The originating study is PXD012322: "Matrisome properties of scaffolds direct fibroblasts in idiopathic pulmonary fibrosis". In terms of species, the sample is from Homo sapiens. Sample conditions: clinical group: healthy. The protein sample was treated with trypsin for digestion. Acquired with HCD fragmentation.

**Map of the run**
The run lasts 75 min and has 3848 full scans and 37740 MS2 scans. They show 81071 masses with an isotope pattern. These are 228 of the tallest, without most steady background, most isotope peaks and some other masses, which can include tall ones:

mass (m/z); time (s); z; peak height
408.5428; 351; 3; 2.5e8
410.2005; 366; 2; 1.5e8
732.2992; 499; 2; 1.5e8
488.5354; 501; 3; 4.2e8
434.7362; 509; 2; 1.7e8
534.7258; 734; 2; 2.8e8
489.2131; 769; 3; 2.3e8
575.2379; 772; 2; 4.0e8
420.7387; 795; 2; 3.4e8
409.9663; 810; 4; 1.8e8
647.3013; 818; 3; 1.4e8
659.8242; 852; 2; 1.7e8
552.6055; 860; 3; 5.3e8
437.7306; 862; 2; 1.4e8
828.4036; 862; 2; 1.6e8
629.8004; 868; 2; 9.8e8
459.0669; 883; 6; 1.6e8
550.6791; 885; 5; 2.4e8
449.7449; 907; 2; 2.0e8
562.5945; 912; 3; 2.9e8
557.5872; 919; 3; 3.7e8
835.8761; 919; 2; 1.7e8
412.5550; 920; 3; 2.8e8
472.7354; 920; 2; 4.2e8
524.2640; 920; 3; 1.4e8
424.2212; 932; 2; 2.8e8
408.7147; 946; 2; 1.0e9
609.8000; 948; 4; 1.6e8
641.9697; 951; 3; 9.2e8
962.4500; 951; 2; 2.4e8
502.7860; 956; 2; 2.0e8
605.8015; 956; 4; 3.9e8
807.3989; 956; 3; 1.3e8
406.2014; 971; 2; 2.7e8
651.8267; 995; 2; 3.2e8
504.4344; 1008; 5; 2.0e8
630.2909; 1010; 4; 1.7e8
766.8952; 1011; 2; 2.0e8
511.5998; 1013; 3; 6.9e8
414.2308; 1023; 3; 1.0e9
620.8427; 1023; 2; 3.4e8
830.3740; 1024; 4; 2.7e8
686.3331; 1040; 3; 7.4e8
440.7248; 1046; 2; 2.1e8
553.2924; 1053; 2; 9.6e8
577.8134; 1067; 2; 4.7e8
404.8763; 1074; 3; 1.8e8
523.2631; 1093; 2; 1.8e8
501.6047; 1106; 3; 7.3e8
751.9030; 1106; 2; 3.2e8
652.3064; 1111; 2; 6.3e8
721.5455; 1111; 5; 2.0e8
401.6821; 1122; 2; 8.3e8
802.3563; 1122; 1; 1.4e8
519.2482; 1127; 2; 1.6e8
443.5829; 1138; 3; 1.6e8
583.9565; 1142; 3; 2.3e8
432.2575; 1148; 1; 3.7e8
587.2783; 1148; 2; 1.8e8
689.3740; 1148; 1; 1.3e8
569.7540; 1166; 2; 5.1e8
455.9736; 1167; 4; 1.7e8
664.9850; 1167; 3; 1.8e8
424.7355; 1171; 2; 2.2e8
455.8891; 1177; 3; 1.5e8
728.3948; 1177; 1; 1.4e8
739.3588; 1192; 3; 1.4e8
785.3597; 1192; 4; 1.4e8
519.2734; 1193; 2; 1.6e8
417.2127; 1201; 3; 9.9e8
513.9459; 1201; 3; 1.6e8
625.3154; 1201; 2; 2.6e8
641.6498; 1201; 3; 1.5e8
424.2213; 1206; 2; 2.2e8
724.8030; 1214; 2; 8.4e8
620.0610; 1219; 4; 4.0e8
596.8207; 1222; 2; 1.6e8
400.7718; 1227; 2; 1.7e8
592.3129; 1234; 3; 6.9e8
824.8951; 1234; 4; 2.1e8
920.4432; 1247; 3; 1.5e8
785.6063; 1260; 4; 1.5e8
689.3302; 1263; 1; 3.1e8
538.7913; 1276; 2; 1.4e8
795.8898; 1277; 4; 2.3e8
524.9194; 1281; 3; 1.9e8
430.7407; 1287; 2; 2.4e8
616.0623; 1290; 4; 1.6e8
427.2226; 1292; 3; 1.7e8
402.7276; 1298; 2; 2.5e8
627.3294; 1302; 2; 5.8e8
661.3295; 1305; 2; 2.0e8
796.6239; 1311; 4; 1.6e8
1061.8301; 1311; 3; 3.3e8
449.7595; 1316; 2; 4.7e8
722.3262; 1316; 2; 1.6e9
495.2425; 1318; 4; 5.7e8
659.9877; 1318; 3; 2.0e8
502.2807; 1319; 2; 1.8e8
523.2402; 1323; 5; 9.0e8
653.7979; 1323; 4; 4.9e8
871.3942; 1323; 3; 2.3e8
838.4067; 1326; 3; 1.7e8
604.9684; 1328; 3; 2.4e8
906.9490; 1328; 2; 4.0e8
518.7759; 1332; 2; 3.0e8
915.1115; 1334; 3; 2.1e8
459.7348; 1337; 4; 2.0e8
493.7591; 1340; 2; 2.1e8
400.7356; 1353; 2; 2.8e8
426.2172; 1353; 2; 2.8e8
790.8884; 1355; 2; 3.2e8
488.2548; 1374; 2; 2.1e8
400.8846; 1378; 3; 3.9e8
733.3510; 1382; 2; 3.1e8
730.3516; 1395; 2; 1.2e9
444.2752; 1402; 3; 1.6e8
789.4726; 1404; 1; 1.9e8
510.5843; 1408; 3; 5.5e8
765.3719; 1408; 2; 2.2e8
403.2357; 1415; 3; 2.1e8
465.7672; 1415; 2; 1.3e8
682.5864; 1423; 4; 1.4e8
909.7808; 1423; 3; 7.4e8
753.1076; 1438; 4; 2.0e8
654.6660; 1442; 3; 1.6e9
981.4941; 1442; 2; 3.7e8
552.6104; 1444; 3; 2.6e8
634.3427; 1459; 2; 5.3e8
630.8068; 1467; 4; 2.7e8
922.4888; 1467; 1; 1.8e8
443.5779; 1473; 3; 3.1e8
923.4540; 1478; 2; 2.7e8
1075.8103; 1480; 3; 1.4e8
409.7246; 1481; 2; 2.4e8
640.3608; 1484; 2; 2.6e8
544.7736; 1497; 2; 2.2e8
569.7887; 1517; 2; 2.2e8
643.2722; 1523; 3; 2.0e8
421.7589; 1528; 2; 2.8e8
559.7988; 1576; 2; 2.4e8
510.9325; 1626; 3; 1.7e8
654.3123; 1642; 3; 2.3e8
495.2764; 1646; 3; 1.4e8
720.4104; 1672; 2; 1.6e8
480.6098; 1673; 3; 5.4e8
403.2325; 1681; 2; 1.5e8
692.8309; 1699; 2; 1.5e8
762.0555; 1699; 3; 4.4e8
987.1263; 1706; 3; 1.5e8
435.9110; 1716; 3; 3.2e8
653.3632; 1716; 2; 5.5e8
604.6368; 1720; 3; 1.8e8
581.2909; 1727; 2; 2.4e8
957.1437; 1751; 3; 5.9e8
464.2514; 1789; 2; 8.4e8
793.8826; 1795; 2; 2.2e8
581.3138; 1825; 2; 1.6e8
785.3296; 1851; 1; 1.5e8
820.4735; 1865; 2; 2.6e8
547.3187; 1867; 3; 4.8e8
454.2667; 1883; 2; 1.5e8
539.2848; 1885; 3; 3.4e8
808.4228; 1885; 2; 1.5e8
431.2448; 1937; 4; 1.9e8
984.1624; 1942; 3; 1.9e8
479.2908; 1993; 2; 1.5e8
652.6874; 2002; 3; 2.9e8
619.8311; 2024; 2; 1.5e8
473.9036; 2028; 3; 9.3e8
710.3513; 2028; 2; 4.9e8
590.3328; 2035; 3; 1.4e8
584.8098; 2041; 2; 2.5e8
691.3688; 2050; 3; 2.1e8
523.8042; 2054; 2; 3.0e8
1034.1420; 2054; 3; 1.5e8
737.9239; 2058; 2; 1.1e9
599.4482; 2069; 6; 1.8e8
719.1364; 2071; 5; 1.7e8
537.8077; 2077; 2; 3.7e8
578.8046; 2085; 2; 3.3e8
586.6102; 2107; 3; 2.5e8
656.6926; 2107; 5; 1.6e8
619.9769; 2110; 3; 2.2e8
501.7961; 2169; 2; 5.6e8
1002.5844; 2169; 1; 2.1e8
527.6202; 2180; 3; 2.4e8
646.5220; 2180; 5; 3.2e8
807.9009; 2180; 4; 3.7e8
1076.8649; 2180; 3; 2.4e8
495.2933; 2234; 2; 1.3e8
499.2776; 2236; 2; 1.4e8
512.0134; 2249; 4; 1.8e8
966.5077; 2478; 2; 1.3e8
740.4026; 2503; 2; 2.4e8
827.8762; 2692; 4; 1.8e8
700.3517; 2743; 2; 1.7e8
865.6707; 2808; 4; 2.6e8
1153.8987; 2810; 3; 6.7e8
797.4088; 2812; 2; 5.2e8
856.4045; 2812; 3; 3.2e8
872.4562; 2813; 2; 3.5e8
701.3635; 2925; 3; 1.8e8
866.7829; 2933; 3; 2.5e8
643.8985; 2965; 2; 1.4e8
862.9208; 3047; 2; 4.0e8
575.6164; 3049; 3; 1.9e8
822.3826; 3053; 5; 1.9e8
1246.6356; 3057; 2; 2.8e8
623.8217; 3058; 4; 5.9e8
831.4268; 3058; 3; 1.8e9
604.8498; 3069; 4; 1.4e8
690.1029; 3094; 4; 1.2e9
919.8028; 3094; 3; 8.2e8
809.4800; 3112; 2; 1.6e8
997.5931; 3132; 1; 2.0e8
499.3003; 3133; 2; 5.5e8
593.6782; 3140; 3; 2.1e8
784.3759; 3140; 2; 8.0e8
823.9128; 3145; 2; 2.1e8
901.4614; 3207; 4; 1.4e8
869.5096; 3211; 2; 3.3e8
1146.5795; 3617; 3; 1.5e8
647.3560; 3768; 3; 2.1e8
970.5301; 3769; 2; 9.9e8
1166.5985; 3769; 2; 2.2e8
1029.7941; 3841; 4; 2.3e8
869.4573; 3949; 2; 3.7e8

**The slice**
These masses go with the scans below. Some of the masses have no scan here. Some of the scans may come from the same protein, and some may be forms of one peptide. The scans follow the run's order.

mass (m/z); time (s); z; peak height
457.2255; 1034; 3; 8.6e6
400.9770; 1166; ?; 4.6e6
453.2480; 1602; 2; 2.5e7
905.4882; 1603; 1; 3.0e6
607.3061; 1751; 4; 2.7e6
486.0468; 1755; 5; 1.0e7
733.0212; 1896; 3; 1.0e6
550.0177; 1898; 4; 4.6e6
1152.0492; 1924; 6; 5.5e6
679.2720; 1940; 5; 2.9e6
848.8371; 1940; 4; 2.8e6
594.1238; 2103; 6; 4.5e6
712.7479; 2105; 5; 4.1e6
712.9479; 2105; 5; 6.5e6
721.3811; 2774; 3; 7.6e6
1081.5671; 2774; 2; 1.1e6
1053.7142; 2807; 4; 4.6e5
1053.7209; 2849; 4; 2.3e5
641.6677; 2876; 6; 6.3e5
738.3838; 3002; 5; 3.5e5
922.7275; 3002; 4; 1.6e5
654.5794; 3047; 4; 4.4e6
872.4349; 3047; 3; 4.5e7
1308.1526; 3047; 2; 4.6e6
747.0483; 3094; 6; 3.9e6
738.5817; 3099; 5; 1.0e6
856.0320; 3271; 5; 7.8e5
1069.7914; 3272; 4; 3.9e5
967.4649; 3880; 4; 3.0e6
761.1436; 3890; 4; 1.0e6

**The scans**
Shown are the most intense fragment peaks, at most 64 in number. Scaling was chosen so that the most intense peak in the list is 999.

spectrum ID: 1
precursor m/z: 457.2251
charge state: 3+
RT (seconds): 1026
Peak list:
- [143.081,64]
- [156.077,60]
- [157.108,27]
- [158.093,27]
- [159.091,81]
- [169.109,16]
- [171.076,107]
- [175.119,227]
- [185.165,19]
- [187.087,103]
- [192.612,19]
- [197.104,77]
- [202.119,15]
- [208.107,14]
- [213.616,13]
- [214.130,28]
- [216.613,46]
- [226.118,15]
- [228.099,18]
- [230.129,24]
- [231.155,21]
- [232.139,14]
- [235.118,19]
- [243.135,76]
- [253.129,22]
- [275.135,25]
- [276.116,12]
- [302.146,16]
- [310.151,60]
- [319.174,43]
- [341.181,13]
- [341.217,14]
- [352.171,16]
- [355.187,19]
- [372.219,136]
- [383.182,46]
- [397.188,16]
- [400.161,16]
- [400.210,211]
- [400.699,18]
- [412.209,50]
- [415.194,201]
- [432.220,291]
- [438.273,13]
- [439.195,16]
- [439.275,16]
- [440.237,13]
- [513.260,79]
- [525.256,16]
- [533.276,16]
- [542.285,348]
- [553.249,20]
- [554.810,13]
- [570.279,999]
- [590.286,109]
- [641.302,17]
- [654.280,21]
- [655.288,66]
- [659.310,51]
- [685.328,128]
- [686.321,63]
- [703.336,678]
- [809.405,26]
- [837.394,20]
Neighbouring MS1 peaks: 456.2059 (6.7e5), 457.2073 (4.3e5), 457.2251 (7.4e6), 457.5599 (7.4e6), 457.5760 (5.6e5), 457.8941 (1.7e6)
Peak labels:
  175.12 y1
  319.17 y3
  432.22 y4
  216.61 y4^2+
  533.28 y5
  590.29 y6
  703.34 y7
  352.17 y7^2+
  400.70 y8^2+
  214.13 b2
  400.21 b3
  513.26 b4
  570.28 b5
  837.39 b8
  157.11 y1-H2O
  158.09 y1-NH3
  302.15 y3-NH3
  415.19 y4-NH3
  685.33 y7-H2O
  197.10 b2-NH3
  383.18 b3-NH3
  553.25 b5-NH3
  372.22 a3
  542.29 a5
  809.41 a8
  143.08 internal P(+15.99)G-CO
  171.08 internal P(+15.99)G
  159.09 W immonium
Proposed peptide: RGWP(+15.99)GPP(+15.99)GTP(+15.99)GSR
Reliability: high

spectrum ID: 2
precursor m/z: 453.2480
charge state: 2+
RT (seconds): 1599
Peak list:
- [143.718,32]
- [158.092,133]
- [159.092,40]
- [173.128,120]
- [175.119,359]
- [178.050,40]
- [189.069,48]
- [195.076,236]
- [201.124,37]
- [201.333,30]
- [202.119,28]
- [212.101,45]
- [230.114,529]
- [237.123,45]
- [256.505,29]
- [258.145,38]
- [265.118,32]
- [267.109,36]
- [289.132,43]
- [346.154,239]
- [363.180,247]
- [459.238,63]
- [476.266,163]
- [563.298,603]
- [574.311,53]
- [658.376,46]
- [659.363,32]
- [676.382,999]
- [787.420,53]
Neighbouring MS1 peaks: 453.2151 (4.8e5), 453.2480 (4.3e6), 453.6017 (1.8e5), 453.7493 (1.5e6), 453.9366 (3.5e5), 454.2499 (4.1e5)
Peak labels:
  175.12 y1
  363.18 y3
  476.27 y4
  563.30 y5
  676.38 y6
  230.11 b2
  158.09 y1-NH3
  289.13 y2-NH3
  346.15 y3-NH3
  459.24 y4-NH3
  658.38 y6-H2O
  787.42 y7-NH3
  212.10 b2-H2O
  202.12 a2
  173.13 internal LS-CO
  189.07 internal GM
  201.12 internal LS
  258.15 internal SIG
Proposed peptide: TQLSIGMR
Reliability: very high

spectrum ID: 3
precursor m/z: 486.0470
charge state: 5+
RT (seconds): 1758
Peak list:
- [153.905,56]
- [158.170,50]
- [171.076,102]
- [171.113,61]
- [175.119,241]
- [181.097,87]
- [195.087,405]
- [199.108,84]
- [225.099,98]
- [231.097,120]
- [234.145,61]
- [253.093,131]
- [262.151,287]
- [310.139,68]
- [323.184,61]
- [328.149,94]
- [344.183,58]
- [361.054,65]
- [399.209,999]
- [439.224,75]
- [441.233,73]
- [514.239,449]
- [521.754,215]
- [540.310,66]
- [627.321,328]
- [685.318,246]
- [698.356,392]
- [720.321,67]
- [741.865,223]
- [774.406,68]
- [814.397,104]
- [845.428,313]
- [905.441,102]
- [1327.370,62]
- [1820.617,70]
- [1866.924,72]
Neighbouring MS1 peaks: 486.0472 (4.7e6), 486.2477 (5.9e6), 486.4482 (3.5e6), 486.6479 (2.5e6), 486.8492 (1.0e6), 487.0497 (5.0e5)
Peak labels:
  175.12 y1
  262.15 y2
  399.21 y3
  514.24 y4
  627.32 y5
  698.36 y6
  845.43 y7
  195.09 b2
  323.18 b3
  905.44 b8
  521.75 b9^2+
  685.32 b12^2+
  741.87 b13^2+
  171.11 internal PT-CO
  181.10 internal PT-H2O
  199.11 internal PT
  225.10 internal HS
  231.10 internal TE
  253.09 internal DH
  310.14 internal PTE-H2O
  328.15 internal PTE
  344.18 internal TEL
  441.23 internal PTEL
Proposed peptide: HGKPEC(+57.02)PVHPTELVFALDHSR
Reliability: very high

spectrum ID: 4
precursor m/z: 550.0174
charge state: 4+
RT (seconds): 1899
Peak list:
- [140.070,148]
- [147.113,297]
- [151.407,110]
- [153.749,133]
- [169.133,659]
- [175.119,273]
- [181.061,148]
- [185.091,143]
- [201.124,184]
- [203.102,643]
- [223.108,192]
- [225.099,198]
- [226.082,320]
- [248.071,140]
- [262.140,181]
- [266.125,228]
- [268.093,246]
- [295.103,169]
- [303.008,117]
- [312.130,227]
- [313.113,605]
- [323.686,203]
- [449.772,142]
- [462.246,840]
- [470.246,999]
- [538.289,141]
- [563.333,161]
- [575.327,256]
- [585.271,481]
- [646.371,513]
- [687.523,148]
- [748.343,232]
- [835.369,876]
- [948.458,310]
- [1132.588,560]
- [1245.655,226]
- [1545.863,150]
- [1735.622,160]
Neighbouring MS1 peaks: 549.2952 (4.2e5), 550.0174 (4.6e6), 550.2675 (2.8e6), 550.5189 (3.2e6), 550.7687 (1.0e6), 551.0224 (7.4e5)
Peak labels:
  175.12 y1
  470.25 y4
  585.27 y5
  748.34 y6
  835.37 y7
  948.46 y8
  1132.59 y10
  1245.66 y11
  226.08 b2-H2O
  313.11 b3-H2O
  201.12 internal LS
  225.10 internal SH
  248.07 internal SC(+57.02)
  266.13 internal GAH
  462.25 internal PVGAH
  575.33 internal PVGAHI
Proposed peptide: ENSC(+57.02)PVGAHIAILSYN(+0.98)SHAR
Reliability: high

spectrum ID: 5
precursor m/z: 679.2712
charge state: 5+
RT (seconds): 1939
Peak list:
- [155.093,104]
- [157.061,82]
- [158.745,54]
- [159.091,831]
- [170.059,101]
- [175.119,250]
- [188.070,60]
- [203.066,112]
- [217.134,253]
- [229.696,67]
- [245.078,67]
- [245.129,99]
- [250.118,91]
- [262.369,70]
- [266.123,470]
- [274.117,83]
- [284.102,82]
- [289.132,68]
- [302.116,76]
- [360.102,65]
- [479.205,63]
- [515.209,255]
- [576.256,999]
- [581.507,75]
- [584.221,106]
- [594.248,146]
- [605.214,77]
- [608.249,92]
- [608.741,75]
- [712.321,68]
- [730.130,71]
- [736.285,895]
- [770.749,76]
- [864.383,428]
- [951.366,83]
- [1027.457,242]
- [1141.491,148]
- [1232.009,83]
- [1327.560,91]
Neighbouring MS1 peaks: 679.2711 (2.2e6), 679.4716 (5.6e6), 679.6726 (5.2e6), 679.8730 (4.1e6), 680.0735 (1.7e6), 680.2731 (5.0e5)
Peak labels:
  175.12 y1
  479.21 y4
  576.26 y5
  736.29 y6
  864.38 y7
  1027.46 y8
  1141.49 y9
  1327.56 y10
  266.12 b2
  584.22 b5
  712.32 b6
  515.21 b9^2+
  608.25 b10^2+
  284.10 b5-NH3^2+
  203.07 internal DS
  217.13 internal PF-CO
  245.08 internal DE
  245.13 internal PF
  274.12 internal DW-CO
  289.13 internal C(+57.02)K
  302.12 internal DW
  360.10 internal DED
  159.09 W immonium
Proposed peptide: HQSAC(+57.02)KDSDWPFC(+57.02)SDEDWNYKC(+57.02)PSGC(+57.02)R
Reliability: very high

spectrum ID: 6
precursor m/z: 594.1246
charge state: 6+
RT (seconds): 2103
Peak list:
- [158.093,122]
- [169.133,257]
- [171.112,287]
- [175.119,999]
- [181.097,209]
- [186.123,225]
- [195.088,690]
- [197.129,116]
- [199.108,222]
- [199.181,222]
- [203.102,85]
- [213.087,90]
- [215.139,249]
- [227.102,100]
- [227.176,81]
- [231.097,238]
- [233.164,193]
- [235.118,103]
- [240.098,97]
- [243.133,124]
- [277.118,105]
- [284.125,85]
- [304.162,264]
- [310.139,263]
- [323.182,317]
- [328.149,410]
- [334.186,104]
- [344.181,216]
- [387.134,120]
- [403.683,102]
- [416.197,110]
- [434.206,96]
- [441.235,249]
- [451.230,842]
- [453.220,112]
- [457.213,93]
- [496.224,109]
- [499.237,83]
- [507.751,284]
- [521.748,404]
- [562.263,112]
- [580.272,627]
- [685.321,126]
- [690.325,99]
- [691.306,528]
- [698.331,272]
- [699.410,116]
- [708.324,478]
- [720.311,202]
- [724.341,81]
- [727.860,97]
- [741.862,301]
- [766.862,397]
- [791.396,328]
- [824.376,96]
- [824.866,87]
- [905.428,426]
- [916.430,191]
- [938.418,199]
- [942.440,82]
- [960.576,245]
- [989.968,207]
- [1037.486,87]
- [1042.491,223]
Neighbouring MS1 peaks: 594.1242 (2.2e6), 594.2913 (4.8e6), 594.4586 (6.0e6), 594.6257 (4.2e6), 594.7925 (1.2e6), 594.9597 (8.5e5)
Compared with scan 3, this peptide measures about 1133.51 Da heavier. Recurring here: that scan's b2, b3, b8, b9^2+, b12^2+, b13^2+ and y1.
Peak labels:
  175.12 y1
  304.16 y2
  451.23 y3
  580.27 y4
  708.32 y5
  938.42 y7
  1037.49 y8
  698.33 y11^2+
  766.86 y12^2+
  824.38 y13^2+
  916.43 y15^2+
  989.97 y16^2+
  195.09 b2
  323.18 b3
  403.68 b7^2+
  905.43 b8
  453.22 b8^2+
  1042.49 b9
  521.75 b9^2+
  685.32 b12^2+
  457.21 b12^3+
  741.86 b13^2+
  791.40 b14^2+
  158.09 y1-NH3
  434.21 y3-NH3
  562.26 y4-H2O
  690.33 y5-H2O
  691.31 b6-H2O
  169.13 internal PV-CO
  171.11 internal PT-CO
  181.10 internal PT-H2O
  186.12 internal GK
  197.13 internal PV
  199.11 internal PT
  203.10 internal TE-CO
  213.09 internal TE-H2O
  215.14 internal EL-CO
  227.10 internal PE
  231.10 internal TE
  235.12 internal HP
  243.13 internal EL
  277.12 internal EF
  310.14 internal PTE-H2O
  328.15 internal PTE
  334.19 internal PVH
  344.18 internal TEL
  387.13 internal PEC(+57.02)
  441.24 internal PTEL
  496.22 internal DHSR
  720.31 internal PEC(+57.02)PVH
Proposed peptide: HGKPEC(+57.02)PVHPTELVFALDHSRDVTEQEFER
Reliability: very high

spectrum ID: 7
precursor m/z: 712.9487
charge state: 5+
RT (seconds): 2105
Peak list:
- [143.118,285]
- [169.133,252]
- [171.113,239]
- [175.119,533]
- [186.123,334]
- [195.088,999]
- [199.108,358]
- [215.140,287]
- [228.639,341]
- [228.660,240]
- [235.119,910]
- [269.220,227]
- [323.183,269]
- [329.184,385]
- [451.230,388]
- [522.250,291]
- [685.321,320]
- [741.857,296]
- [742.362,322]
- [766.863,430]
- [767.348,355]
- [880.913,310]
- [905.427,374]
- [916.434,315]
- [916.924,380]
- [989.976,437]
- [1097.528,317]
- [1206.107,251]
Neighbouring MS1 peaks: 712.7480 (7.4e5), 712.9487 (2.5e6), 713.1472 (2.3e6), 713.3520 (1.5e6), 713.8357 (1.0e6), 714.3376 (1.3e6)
Peak labels:
  175.12 y1
  451.23 y3
  766.86 y12^2+
  880.91 y14^2+
  916.43 y15^2+
  989.98 y16^2+
  195.09 b2
  323.18 b3
  905.43 b8
  685.32 b12^2+
  741.86 b13^2+
  171.11 internal PT-CO
  186.12 internal GK
  199.11 internal PT
  235.12 internal HP
  742.36 b13^2+ M+1
Proposed peptide: HGKPEC(+57.02)PVHPTELVFALDHSRDVTEQEFER with an M+1 precursor
Reliability: high

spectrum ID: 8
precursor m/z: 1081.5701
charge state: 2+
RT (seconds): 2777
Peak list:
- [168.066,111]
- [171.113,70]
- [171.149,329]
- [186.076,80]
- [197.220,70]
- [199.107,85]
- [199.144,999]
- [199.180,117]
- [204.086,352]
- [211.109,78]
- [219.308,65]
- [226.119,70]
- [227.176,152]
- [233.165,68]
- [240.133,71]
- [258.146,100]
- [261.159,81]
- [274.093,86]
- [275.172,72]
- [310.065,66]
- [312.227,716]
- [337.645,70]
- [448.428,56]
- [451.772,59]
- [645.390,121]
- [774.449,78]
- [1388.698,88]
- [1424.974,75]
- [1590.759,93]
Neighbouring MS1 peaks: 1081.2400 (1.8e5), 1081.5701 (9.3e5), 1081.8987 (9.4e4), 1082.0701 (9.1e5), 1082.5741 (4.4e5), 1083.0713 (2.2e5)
Peak labels:
  275.17 y2
  645.39 y5
  1590.76 y14
  199.14 b2
  312.23 b3
  774.45 b7
  1388.70 b13
  258.15 y2-NH3
  171.15 a2
  171.11 internal GL
  199.18 internal LL-CO
  227.18 internal LL
  233.17 internal LF-CO
  261.16 internal LF
Proposed peptide: VVLLFSDGLDDDVEKLEQK
Reliability: high

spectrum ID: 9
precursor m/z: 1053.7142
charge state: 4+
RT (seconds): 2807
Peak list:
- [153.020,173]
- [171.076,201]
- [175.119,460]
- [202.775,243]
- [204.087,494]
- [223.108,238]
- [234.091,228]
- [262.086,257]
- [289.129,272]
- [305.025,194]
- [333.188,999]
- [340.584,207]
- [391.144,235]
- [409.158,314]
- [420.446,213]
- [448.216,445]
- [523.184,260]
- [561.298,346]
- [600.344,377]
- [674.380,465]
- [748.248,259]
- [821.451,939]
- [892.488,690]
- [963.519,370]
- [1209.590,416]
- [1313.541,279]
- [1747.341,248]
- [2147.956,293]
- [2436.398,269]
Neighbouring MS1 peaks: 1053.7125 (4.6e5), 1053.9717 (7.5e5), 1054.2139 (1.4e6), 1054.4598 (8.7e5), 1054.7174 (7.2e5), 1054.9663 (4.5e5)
Peak labels:
  175.12 y1
  333.19 y3
  448.22 y4
  561.30 y5
  674.38 y6
  821.45 y7
  892.49 y8
  963.52 y9
  1209.59 y11
  262.09 b2
  409.16 b3
  391.14 b3-H2O
  234.09 a2
Proposed peptide: C(+57.02)TFC(+57.02)YDVC(+57.02)KPDASC(+57.02)DQARPPPVQSYMDAAFLLDASR
Reliability: high

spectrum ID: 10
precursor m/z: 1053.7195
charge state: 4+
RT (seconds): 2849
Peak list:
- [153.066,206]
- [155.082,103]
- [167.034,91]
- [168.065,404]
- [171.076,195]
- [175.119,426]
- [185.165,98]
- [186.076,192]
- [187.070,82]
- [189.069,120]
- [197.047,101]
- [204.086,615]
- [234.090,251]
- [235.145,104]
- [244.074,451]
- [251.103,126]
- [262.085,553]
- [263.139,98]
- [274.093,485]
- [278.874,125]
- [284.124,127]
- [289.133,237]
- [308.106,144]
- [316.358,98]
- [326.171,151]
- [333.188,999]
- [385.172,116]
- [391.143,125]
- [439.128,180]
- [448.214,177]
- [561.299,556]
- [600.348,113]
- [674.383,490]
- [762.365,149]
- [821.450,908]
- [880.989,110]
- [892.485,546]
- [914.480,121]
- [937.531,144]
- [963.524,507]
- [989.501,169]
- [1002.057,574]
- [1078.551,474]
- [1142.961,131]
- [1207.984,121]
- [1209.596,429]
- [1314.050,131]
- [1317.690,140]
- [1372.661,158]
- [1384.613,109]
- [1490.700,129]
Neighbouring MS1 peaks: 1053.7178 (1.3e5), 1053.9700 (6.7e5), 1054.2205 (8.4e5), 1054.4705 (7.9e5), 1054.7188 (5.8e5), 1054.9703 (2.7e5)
The same precursor as scan 9. Recurring here: that scan's y3, y4, y5, y6, y7, y8, y9 and y11.
Peak labels:
  175.12 y1
  333.19 y3
  448.21 y4
  561.30 y5
  674.38 y6
  821.45 y7
  892.49 y8
  963.52 y9
  1078.55 y10
  1209.60 y11
  1372.66 y12
  262.09 b2
  244.07 b2-H2O
  391.14 b3-H2O
  234.09 a2
  187.07 internal DA
  251.10 internal SY
  284.12 internal PDA
  289.13 internal C(+57.02)K
  308.11 internal FC(+57.02)
  439.13 internal C(+57.02)YD
Proposed peptide: C(+57.02)TFC(+57.02)YDVC(+57.02)KPDASC(+57.02)DQARPPPVQSYMDAAFLLDASR
Reliability: high

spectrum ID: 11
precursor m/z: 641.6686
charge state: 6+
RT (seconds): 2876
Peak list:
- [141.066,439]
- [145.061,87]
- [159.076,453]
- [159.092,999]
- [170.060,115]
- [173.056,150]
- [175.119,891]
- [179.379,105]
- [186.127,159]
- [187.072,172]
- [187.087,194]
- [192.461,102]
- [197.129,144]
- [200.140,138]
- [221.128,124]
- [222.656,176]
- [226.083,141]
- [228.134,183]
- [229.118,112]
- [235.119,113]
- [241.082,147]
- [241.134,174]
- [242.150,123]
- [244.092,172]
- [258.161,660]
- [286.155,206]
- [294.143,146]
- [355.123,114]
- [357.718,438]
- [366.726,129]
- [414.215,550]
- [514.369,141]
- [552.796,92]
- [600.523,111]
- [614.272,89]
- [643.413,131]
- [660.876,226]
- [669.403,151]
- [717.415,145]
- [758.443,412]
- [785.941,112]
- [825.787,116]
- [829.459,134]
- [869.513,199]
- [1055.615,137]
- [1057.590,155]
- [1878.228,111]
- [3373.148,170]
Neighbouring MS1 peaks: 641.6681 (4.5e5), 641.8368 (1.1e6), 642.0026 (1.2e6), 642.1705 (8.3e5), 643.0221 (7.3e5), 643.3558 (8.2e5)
Peak labels:
  175.12 y1
  222.66 y3^2+
  660.88 y10^2+
  717.42 y11^2+
  785.94 y12^2+
  829.46 y13^2+
  825.79 y20^3+
  286.16 b2
  414.22 b3
  669.40 y5-NH3
  869.51 y7-NH3
  1055.62 y8-NH3
  258.16 a2
  145.06 internal N(+0.98)G-CO
  159.08 internal GE-CO
  173.06 internal N(+0.98)G
  187.07 internal GE
  200.14 internal VQ-CO
  226.08 internal EN-H2O
  228.13 internal VQ
  235.12 internal PH
  242.15 internal QL
  244.09 internal EN
  159.09 W immonium
Proposed peptide: WVQLEENLGEN(+0.98)GAWGRPHLSHLTFWSLLELRR
Reliability: moderate
Alternatives: WVQLEEN(+0.98)LGENGAWGRPHLSHLTFWSLLELRR, very low; WVQLEENLGENGAWGRPHLSHLTFWSLLELRR with an M+1 precursor, very low

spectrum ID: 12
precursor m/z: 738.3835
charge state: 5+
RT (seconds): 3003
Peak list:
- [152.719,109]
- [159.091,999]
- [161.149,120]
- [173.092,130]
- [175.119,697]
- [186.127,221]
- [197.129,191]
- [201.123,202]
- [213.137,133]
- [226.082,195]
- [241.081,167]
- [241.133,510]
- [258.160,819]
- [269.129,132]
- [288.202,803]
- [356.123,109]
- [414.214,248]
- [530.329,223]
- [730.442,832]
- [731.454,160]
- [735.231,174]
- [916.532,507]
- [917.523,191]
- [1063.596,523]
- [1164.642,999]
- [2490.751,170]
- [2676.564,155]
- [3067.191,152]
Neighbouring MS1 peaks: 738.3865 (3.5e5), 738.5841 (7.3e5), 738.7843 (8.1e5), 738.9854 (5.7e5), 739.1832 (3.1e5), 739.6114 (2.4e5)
Peak labels:
  175.12 y1
  288.20 y2
  530.33 y4
  730.44 y6
  916.53 y7
  1063.60 y8
  1164.64 y9
  414.21 b3
  258.16 a2
  201.12 internal LS
  159.09 W immonium
Proposed peptide: WVQLEENLGENGAWGRPHLSHLTFWSLLELR
Reliability: high

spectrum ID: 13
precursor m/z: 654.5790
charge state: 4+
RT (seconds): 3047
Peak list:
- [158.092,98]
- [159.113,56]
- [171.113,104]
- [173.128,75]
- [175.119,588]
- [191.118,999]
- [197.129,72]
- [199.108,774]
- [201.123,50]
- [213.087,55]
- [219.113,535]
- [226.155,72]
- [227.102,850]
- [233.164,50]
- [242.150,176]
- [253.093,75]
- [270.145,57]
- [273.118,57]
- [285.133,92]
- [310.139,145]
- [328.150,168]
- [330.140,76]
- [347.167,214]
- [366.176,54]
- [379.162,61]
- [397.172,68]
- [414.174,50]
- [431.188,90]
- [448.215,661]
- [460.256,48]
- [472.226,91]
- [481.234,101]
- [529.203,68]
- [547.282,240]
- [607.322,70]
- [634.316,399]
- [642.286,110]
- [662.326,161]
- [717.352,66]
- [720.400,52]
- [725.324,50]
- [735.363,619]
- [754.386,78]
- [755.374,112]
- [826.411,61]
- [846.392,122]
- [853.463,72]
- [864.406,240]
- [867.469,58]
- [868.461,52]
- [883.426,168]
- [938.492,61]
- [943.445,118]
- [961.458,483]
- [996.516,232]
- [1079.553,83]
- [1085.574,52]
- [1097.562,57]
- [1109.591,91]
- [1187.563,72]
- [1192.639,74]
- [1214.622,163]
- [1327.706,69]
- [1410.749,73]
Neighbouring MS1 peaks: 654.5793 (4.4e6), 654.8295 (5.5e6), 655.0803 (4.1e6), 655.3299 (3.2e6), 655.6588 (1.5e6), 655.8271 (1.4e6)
Peak labels:
  175.12 y1
  347.17 y3
  448.22 y4
  547.28 y5
  634.32 y6
  735.36 y7
  864.41 y8
  961.46 y9
  481.23 y9^2+
  1187.56 y11
  219.11 b2
  460.26 b5
  1085.57 b10
  1214.62 b11
  1327.71 b12
  158.09 y1-NH3
  273.12 y2-NH3
  330.14 y3-NH3
  431.19 y4-NH3
  717.35 y7-H2O
  846.39 y8-H2O
  943.45 y9-H2O
  472.23 y9-H2O^2+
  1410.75 b13-H2O
  191.12 a2
  171.11 internal LG
  173.13 internal VT-CO
  199.11 internal TP
  201.12 internal VT
  227.10 internal PE
  242.15 internal LGA
  253.09 internal DH
  285.13 internal HF
  310.14 internal TPE-H2O
  328.15 internal TPE
  366.18 internal LDH
  414.17 internal HFE
  529.20 internal DHFE
Proposed peptide: AFLGALLDHFEITPEPETSVTGDR
Reliability: very high

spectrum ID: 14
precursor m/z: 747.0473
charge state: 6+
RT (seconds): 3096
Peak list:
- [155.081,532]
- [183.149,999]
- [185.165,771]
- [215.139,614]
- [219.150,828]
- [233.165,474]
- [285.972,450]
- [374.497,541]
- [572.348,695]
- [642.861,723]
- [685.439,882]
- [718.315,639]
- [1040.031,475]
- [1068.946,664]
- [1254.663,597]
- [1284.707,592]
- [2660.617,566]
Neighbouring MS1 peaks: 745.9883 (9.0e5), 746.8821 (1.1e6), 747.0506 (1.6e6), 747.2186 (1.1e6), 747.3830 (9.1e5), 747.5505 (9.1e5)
Peak labels:
  572.35 y5
  685.44 y6
  1284.71 y11
  642.86 y11^2+
Proposed peptide: AKC(+57.02)Q(+0.98)GYALFVFSLGPIWDDKELEDLASHPLDHHLVQLGR with an M+1 precursor
Reliability: very low
Alternatives: AKC(+57.02)QGYALFVFSLGPIWDDKELEDLASHPLDHHLVQLGR with an M+2 precursor, very low

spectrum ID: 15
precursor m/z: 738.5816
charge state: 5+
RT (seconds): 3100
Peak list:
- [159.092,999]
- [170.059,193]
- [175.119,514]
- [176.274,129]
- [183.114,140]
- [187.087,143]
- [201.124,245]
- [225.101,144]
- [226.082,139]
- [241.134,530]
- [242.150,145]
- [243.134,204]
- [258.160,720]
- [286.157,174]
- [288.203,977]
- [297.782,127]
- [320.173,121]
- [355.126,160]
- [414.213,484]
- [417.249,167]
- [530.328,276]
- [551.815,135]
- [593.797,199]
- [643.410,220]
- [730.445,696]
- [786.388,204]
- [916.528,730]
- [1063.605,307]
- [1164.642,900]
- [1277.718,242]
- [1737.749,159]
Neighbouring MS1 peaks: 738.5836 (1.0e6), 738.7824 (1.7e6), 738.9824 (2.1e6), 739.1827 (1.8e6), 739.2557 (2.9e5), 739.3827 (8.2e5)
Relative to scan 12, the neutral mass is about 0.99 Da heavier. Shared peaks include scan 12's b3, y1, y2, y4, y6, y7, y8 and y9.
Peak labels:
  175.12 y1
  288.20 y2
  417.25 y3
  530.33 y4
  643.41 y5
  730.45 y6
  916.53 y7
  1063.61 y8
  1164.64 y9
  1277.72 y10
  286.16 b2
  414.21 b3
  258.16 a2
  183.11 internal LS-H2O
  201.12 internal LS
  242.15 internal QL
  243.13 internal LE
  159.09 W immonium
Proposed peptide: WVQLEENLGEN(+0.98)GAWGRPHLSHLTFWSLLELR
Reliability: low
Alternatives: WVQLEENLGENGAWGRPHLSHLTFWSLLELR with an M+1 precursor, very low; WVQLEEN(+0.98)LGENGAWGRPHLSHLTFWSLLELR, very low

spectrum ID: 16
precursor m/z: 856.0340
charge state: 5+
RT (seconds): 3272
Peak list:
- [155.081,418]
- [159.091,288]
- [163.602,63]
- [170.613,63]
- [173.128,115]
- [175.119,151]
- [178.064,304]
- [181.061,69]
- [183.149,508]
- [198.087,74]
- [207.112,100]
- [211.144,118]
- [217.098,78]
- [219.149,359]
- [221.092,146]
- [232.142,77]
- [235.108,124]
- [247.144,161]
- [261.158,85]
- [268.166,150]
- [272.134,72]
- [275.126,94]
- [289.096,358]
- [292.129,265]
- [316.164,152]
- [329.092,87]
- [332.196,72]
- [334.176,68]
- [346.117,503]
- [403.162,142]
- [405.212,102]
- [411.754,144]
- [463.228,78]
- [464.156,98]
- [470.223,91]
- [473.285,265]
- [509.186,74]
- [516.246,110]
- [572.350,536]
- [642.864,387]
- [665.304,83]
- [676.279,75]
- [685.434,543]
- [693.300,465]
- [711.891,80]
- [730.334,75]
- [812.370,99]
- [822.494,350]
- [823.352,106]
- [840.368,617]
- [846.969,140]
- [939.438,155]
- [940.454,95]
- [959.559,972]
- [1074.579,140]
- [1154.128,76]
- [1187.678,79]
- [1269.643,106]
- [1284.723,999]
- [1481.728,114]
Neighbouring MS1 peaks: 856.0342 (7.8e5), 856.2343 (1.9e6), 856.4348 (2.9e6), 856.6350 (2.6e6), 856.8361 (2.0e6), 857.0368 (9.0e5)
Peak labels:
  175.12 y1
  232.14 y2
  473.29 y4
  572.35 y5
  685.43 y6
  822.49 y7
  411.75 y7^2+
  959.56 y8
  1074.58 y9
  1187.68 y10
  1284.72 y11
  642.86 y11^2+
  846.97 y15^2+
  1154.13 y20^2+
  289.10 b2
  346.12 b3
  509.19 b4
  693.30 b6
  840.37 b7
  939.44 b8
  329.09 b3-NH3
  676.28 b6-NH3
  823.35 b7-NH3
  665.30 a6
  155.08 internal GP
  183.15 internal PI-CO
  207.11 internal YA-CO
  211.14 internal PI
  219.15 internal FV-CO
  221.09 internal GY
  235.11 internal YA
  247.14 internal FV
  261.16 internal LF
  268.17 internal LGP
  275.13 internal HH
  292.13 internal GYA
  316.16 internal VFS-H2O
  332.20 internal ALF
  334.18 internal VFS
  405.21 internal GYAL
  463.23 internal HPLD
  159.09 W immonium
Proposed peptide: C(+57.02)QGYALFVFSLGPIWDDKELEDLASHPLDHHLVQLGR
Reliability: very high

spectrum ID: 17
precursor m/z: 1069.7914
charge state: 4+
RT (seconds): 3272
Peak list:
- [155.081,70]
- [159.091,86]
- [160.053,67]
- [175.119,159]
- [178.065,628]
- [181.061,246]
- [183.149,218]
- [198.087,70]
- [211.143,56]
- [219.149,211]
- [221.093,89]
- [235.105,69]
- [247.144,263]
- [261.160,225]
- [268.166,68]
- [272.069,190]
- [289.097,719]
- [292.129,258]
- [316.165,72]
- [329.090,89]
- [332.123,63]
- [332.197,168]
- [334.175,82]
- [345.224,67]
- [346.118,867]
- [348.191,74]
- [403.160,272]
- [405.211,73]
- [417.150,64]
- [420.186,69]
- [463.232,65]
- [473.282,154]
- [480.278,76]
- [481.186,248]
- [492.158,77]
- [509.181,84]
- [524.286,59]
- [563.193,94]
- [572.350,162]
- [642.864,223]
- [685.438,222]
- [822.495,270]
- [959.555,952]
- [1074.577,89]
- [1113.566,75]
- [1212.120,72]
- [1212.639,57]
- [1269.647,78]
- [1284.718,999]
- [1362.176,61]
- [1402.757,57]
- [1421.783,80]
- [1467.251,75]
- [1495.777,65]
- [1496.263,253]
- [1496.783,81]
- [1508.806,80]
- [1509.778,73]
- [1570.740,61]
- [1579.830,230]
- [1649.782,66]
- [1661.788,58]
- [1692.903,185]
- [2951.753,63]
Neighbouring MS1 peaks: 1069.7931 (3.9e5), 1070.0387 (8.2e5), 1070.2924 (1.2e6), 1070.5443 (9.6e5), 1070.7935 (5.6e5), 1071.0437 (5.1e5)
The same neutral mass as scan 16, at another charge and at about the same time. Shared peaks include scan 16's y4, y5, y6, y7, y8, y9, y11 and y11^2+.
Peak labels:
  175.12 y1
  345.22 y3
  473.28 y4
  572.35 y5
  685.44 y6
  822.50 y7
  959.56 y8
  480.28 y8^2+
  1074.58 y9
  1284.72 y11
  642.86 y11^2+
  1421.78 y12
  1508.81 y13
  1579.83 y14
  1362.18 y23^2+
  1467.25 y25^2+
  1495.78 y26^2+
  289.10 b2
  346.12 b3
  509.18 b4
  272.07 b2-NH3
  329.09 b3-NH3
  492.16 b4-NH3
  563.19 b5-NH3
  481.19 a4
  155.08 internal GP
  183.15 internal PI-CO
  211.14 internal PI
  219.15 internal FV-CO
  221.09 internal GY
  235.11 internal YA
  247.14 internal FV
  261.16 internal LF
  268.17 internal LGP
  292.13 internal GYA
  316.17 internal VFS-H2O
  332.20 internal ALF
  334.18 internal VFS
  348.19 internal YAL
  405.21 internal GYAL
  420.19 internal QGYA
  463.23 internal HPLD
  159.09 W immonium
Proposed peptide: C(+57.02)QGYALFVFSLGPIWDDKELEDLASHPLDHHLVQLGR
Reliability: very high

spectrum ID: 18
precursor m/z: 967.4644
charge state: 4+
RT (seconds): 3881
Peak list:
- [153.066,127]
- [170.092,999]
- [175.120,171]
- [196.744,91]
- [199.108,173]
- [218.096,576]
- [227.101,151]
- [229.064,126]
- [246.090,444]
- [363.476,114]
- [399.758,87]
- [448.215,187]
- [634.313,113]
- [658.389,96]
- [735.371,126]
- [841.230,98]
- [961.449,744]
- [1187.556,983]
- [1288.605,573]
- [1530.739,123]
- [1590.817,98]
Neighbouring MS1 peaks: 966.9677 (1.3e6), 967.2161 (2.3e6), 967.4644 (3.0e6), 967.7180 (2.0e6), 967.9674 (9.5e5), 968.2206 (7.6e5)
Peak labels:
  175.12 y1
  448.22 y4
  634.31 y6
  735.37 y7
  961.45 y9
  1187.56 y11
  1288.61 y12
  1530.74 y14
  246.09 b2
  229.06 b2-NH3
  218.10 a2
  199.11 internal TP
  227.10 internal PE
Proposed peptide: NMGSAEFEDIRAFLGALLDHFEITPEPETSVTGDR with an M+2 precursor
Reliability: high

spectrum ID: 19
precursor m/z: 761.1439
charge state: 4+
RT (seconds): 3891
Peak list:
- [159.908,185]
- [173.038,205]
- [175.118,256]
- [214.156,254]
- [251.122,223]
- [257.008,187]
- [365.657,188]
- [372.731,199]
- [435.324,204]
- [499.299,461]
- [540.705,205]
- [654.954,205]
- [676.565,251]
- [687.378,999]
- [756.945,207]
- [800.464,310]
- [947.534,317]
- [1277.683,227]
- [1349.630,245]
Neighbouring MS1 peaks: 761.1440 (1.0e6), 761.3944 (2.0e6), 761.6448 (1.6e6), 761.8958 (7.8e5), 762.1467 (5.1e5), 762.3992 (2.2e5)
Peak labels:
  175.12 y1
  499.30 y4
  687.38 y6
  800.46 y7
  947.53 y8
  214.16 a2
Proposed peptide: QLN(+0.98)GDAFIGHALQWTLDNVFLSTPNLR
Reliability: low
Alternatives: QLNGDAFIGHALQWTLDN(+0.98)VFLSTPNLR, very low

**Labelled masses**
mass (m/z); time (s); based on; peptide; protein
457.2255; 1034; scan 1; RGWP(+15.99)GPP(+15.99)GTP(+15.99)GSR; COL6A6
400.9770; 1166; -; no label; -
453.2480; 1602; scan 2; TQLSIGMR; COL6A6
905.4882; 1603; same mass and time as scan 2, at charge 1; TQLSIGMR; COL6A6
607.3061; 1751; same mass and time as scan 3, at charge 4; HGKPEC(+57.02)PVHPTELVFALDHSR; COL6A6
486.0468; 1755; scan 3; HGKPEC(+57.02)PVHPTELVFALDHSR; COL6A6
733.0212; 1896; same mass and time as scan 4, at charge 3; ENSC(+57.02)PVGAHIAILSYN(+0.98)SHAR; COL6A6
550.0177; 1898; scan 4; ENSC(+57.02)PVGAHIAILSYN(+0.98)SHAR; COL6A6
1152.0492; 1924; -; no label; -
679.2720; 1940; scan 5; HQSAC(+57.02)KDSDWPFC(+57.02)SDEDWNYKC(+57.02)PSGC(+57.02)R; FGA
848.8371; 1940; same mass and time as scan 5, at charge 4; HQSAC(+57.02)KDSDWPFC(+57.02)SDEDWNYKC(+57.02)PSGC(+57.02)R; FGA
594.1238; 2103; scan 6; HGKPEC(+57.02)PVHPTELVFALDHSRDVTEQEFER; COL6A6
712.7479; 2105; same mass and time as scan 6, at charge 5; HGKPEC(+57.02)PVHPTELVFALDHSRDVTEQEFER; COL6A6
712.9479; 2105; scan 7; HGKPEC(+57.02)PVHPTELVFALDHSRDVTEQEFER with an M+1 precursor; COL6A6
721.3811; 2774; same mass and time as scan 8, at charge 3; VVLLFSDGLDDDVEKLEQK; COL6A6
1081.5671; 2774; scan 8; VVLLFSDGLDDDVEKLEQK; COL6A6
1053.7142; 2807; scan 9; C(+57.02)TFC(+57.02)YDVC(+57.02)KPDASC(+57.02)DQARPPPVQSYMDAAFLLDASR; COL6A6
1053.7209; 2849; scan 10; C(+57.02)TFC(+57.02)YDVC(+57.02)KPDASC(+57.02)DQARPPPVQSYMDAAFLLDASR; COL6A6
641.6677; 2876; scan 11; WVQLEENLGEN(+0.98)GAWGRPHLSHLTFWSLLELRR (uncertain); SLC4A1
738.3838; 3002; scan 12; WVQLEENLGENGAWGRPHLSHLTFWSLLELR; SLC4A1
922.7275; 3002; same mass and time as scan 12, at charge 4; WVQLEENLGENGAWGRPHLSHLTFWSLLELR; SLC4A1
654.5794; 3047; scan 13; AFLGALLDHFEITPEPETSVTGDR; COL6A6
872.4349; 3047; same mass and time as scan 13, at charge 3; AFLGALLDHFEITPEPETSVTGDR; COL6A6
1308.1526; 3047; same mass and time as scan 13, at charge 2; AFLGALLDHFEITPEPETSVTGDR; COL6A6
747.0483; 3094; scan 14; AKC(+57.02)Q(+0.98)GYALFVFSLGPIWDDKELEDLASHPLDHHLVQLGR with an M+1 precursor (only a guess); COL6A6, if the peptide is right
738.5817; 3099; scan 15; WVQLEENLGEN(+0.98)GAWGRPHLSHLTFWSLLELR (uncertain); SLC4A1
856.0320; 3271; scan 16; C(+57.02)QGYALFVFSLGPIWDDKELEDLASHPLDHHLVQLGR; COL6A6
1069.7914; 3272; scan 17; C(+57.02)QGYALFVFSLGPIWDDKELEDLASHPLDHHLVQLGR; COL6A6
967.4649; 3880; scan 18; NMGSAEFEDIRAFLGALLDHFEITPEPETSVTGDR with an M+2 precursor; COL6A6
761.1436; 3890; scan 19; QLN(+0.98)GDAFIGHALQWTLDNVFLSTPNLR (only a guess); COL6A6, if the peptide is right

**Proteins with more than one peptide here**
- Scans 1, 2, 3, 4, 6, 7, 8, 9, 10, 13, 16, 17 and 18: 10 peptides of Collagen alpha-6(VI) chain (COL6A6, A6NMZ7). These scans cover residues 1298-1316, 1358-1365, 1536-1548, 1746-1775, 1791-1810, 1939-2009 and 2110-2146 of its 2263 residues. Scans 14 and 19 may belong here too.
- Scans 11, 12 and 15: 2 peptides of Band 3 anion transport protein (SLC4A1, P02730). These scans cover residues 81-112 of its 911 residues.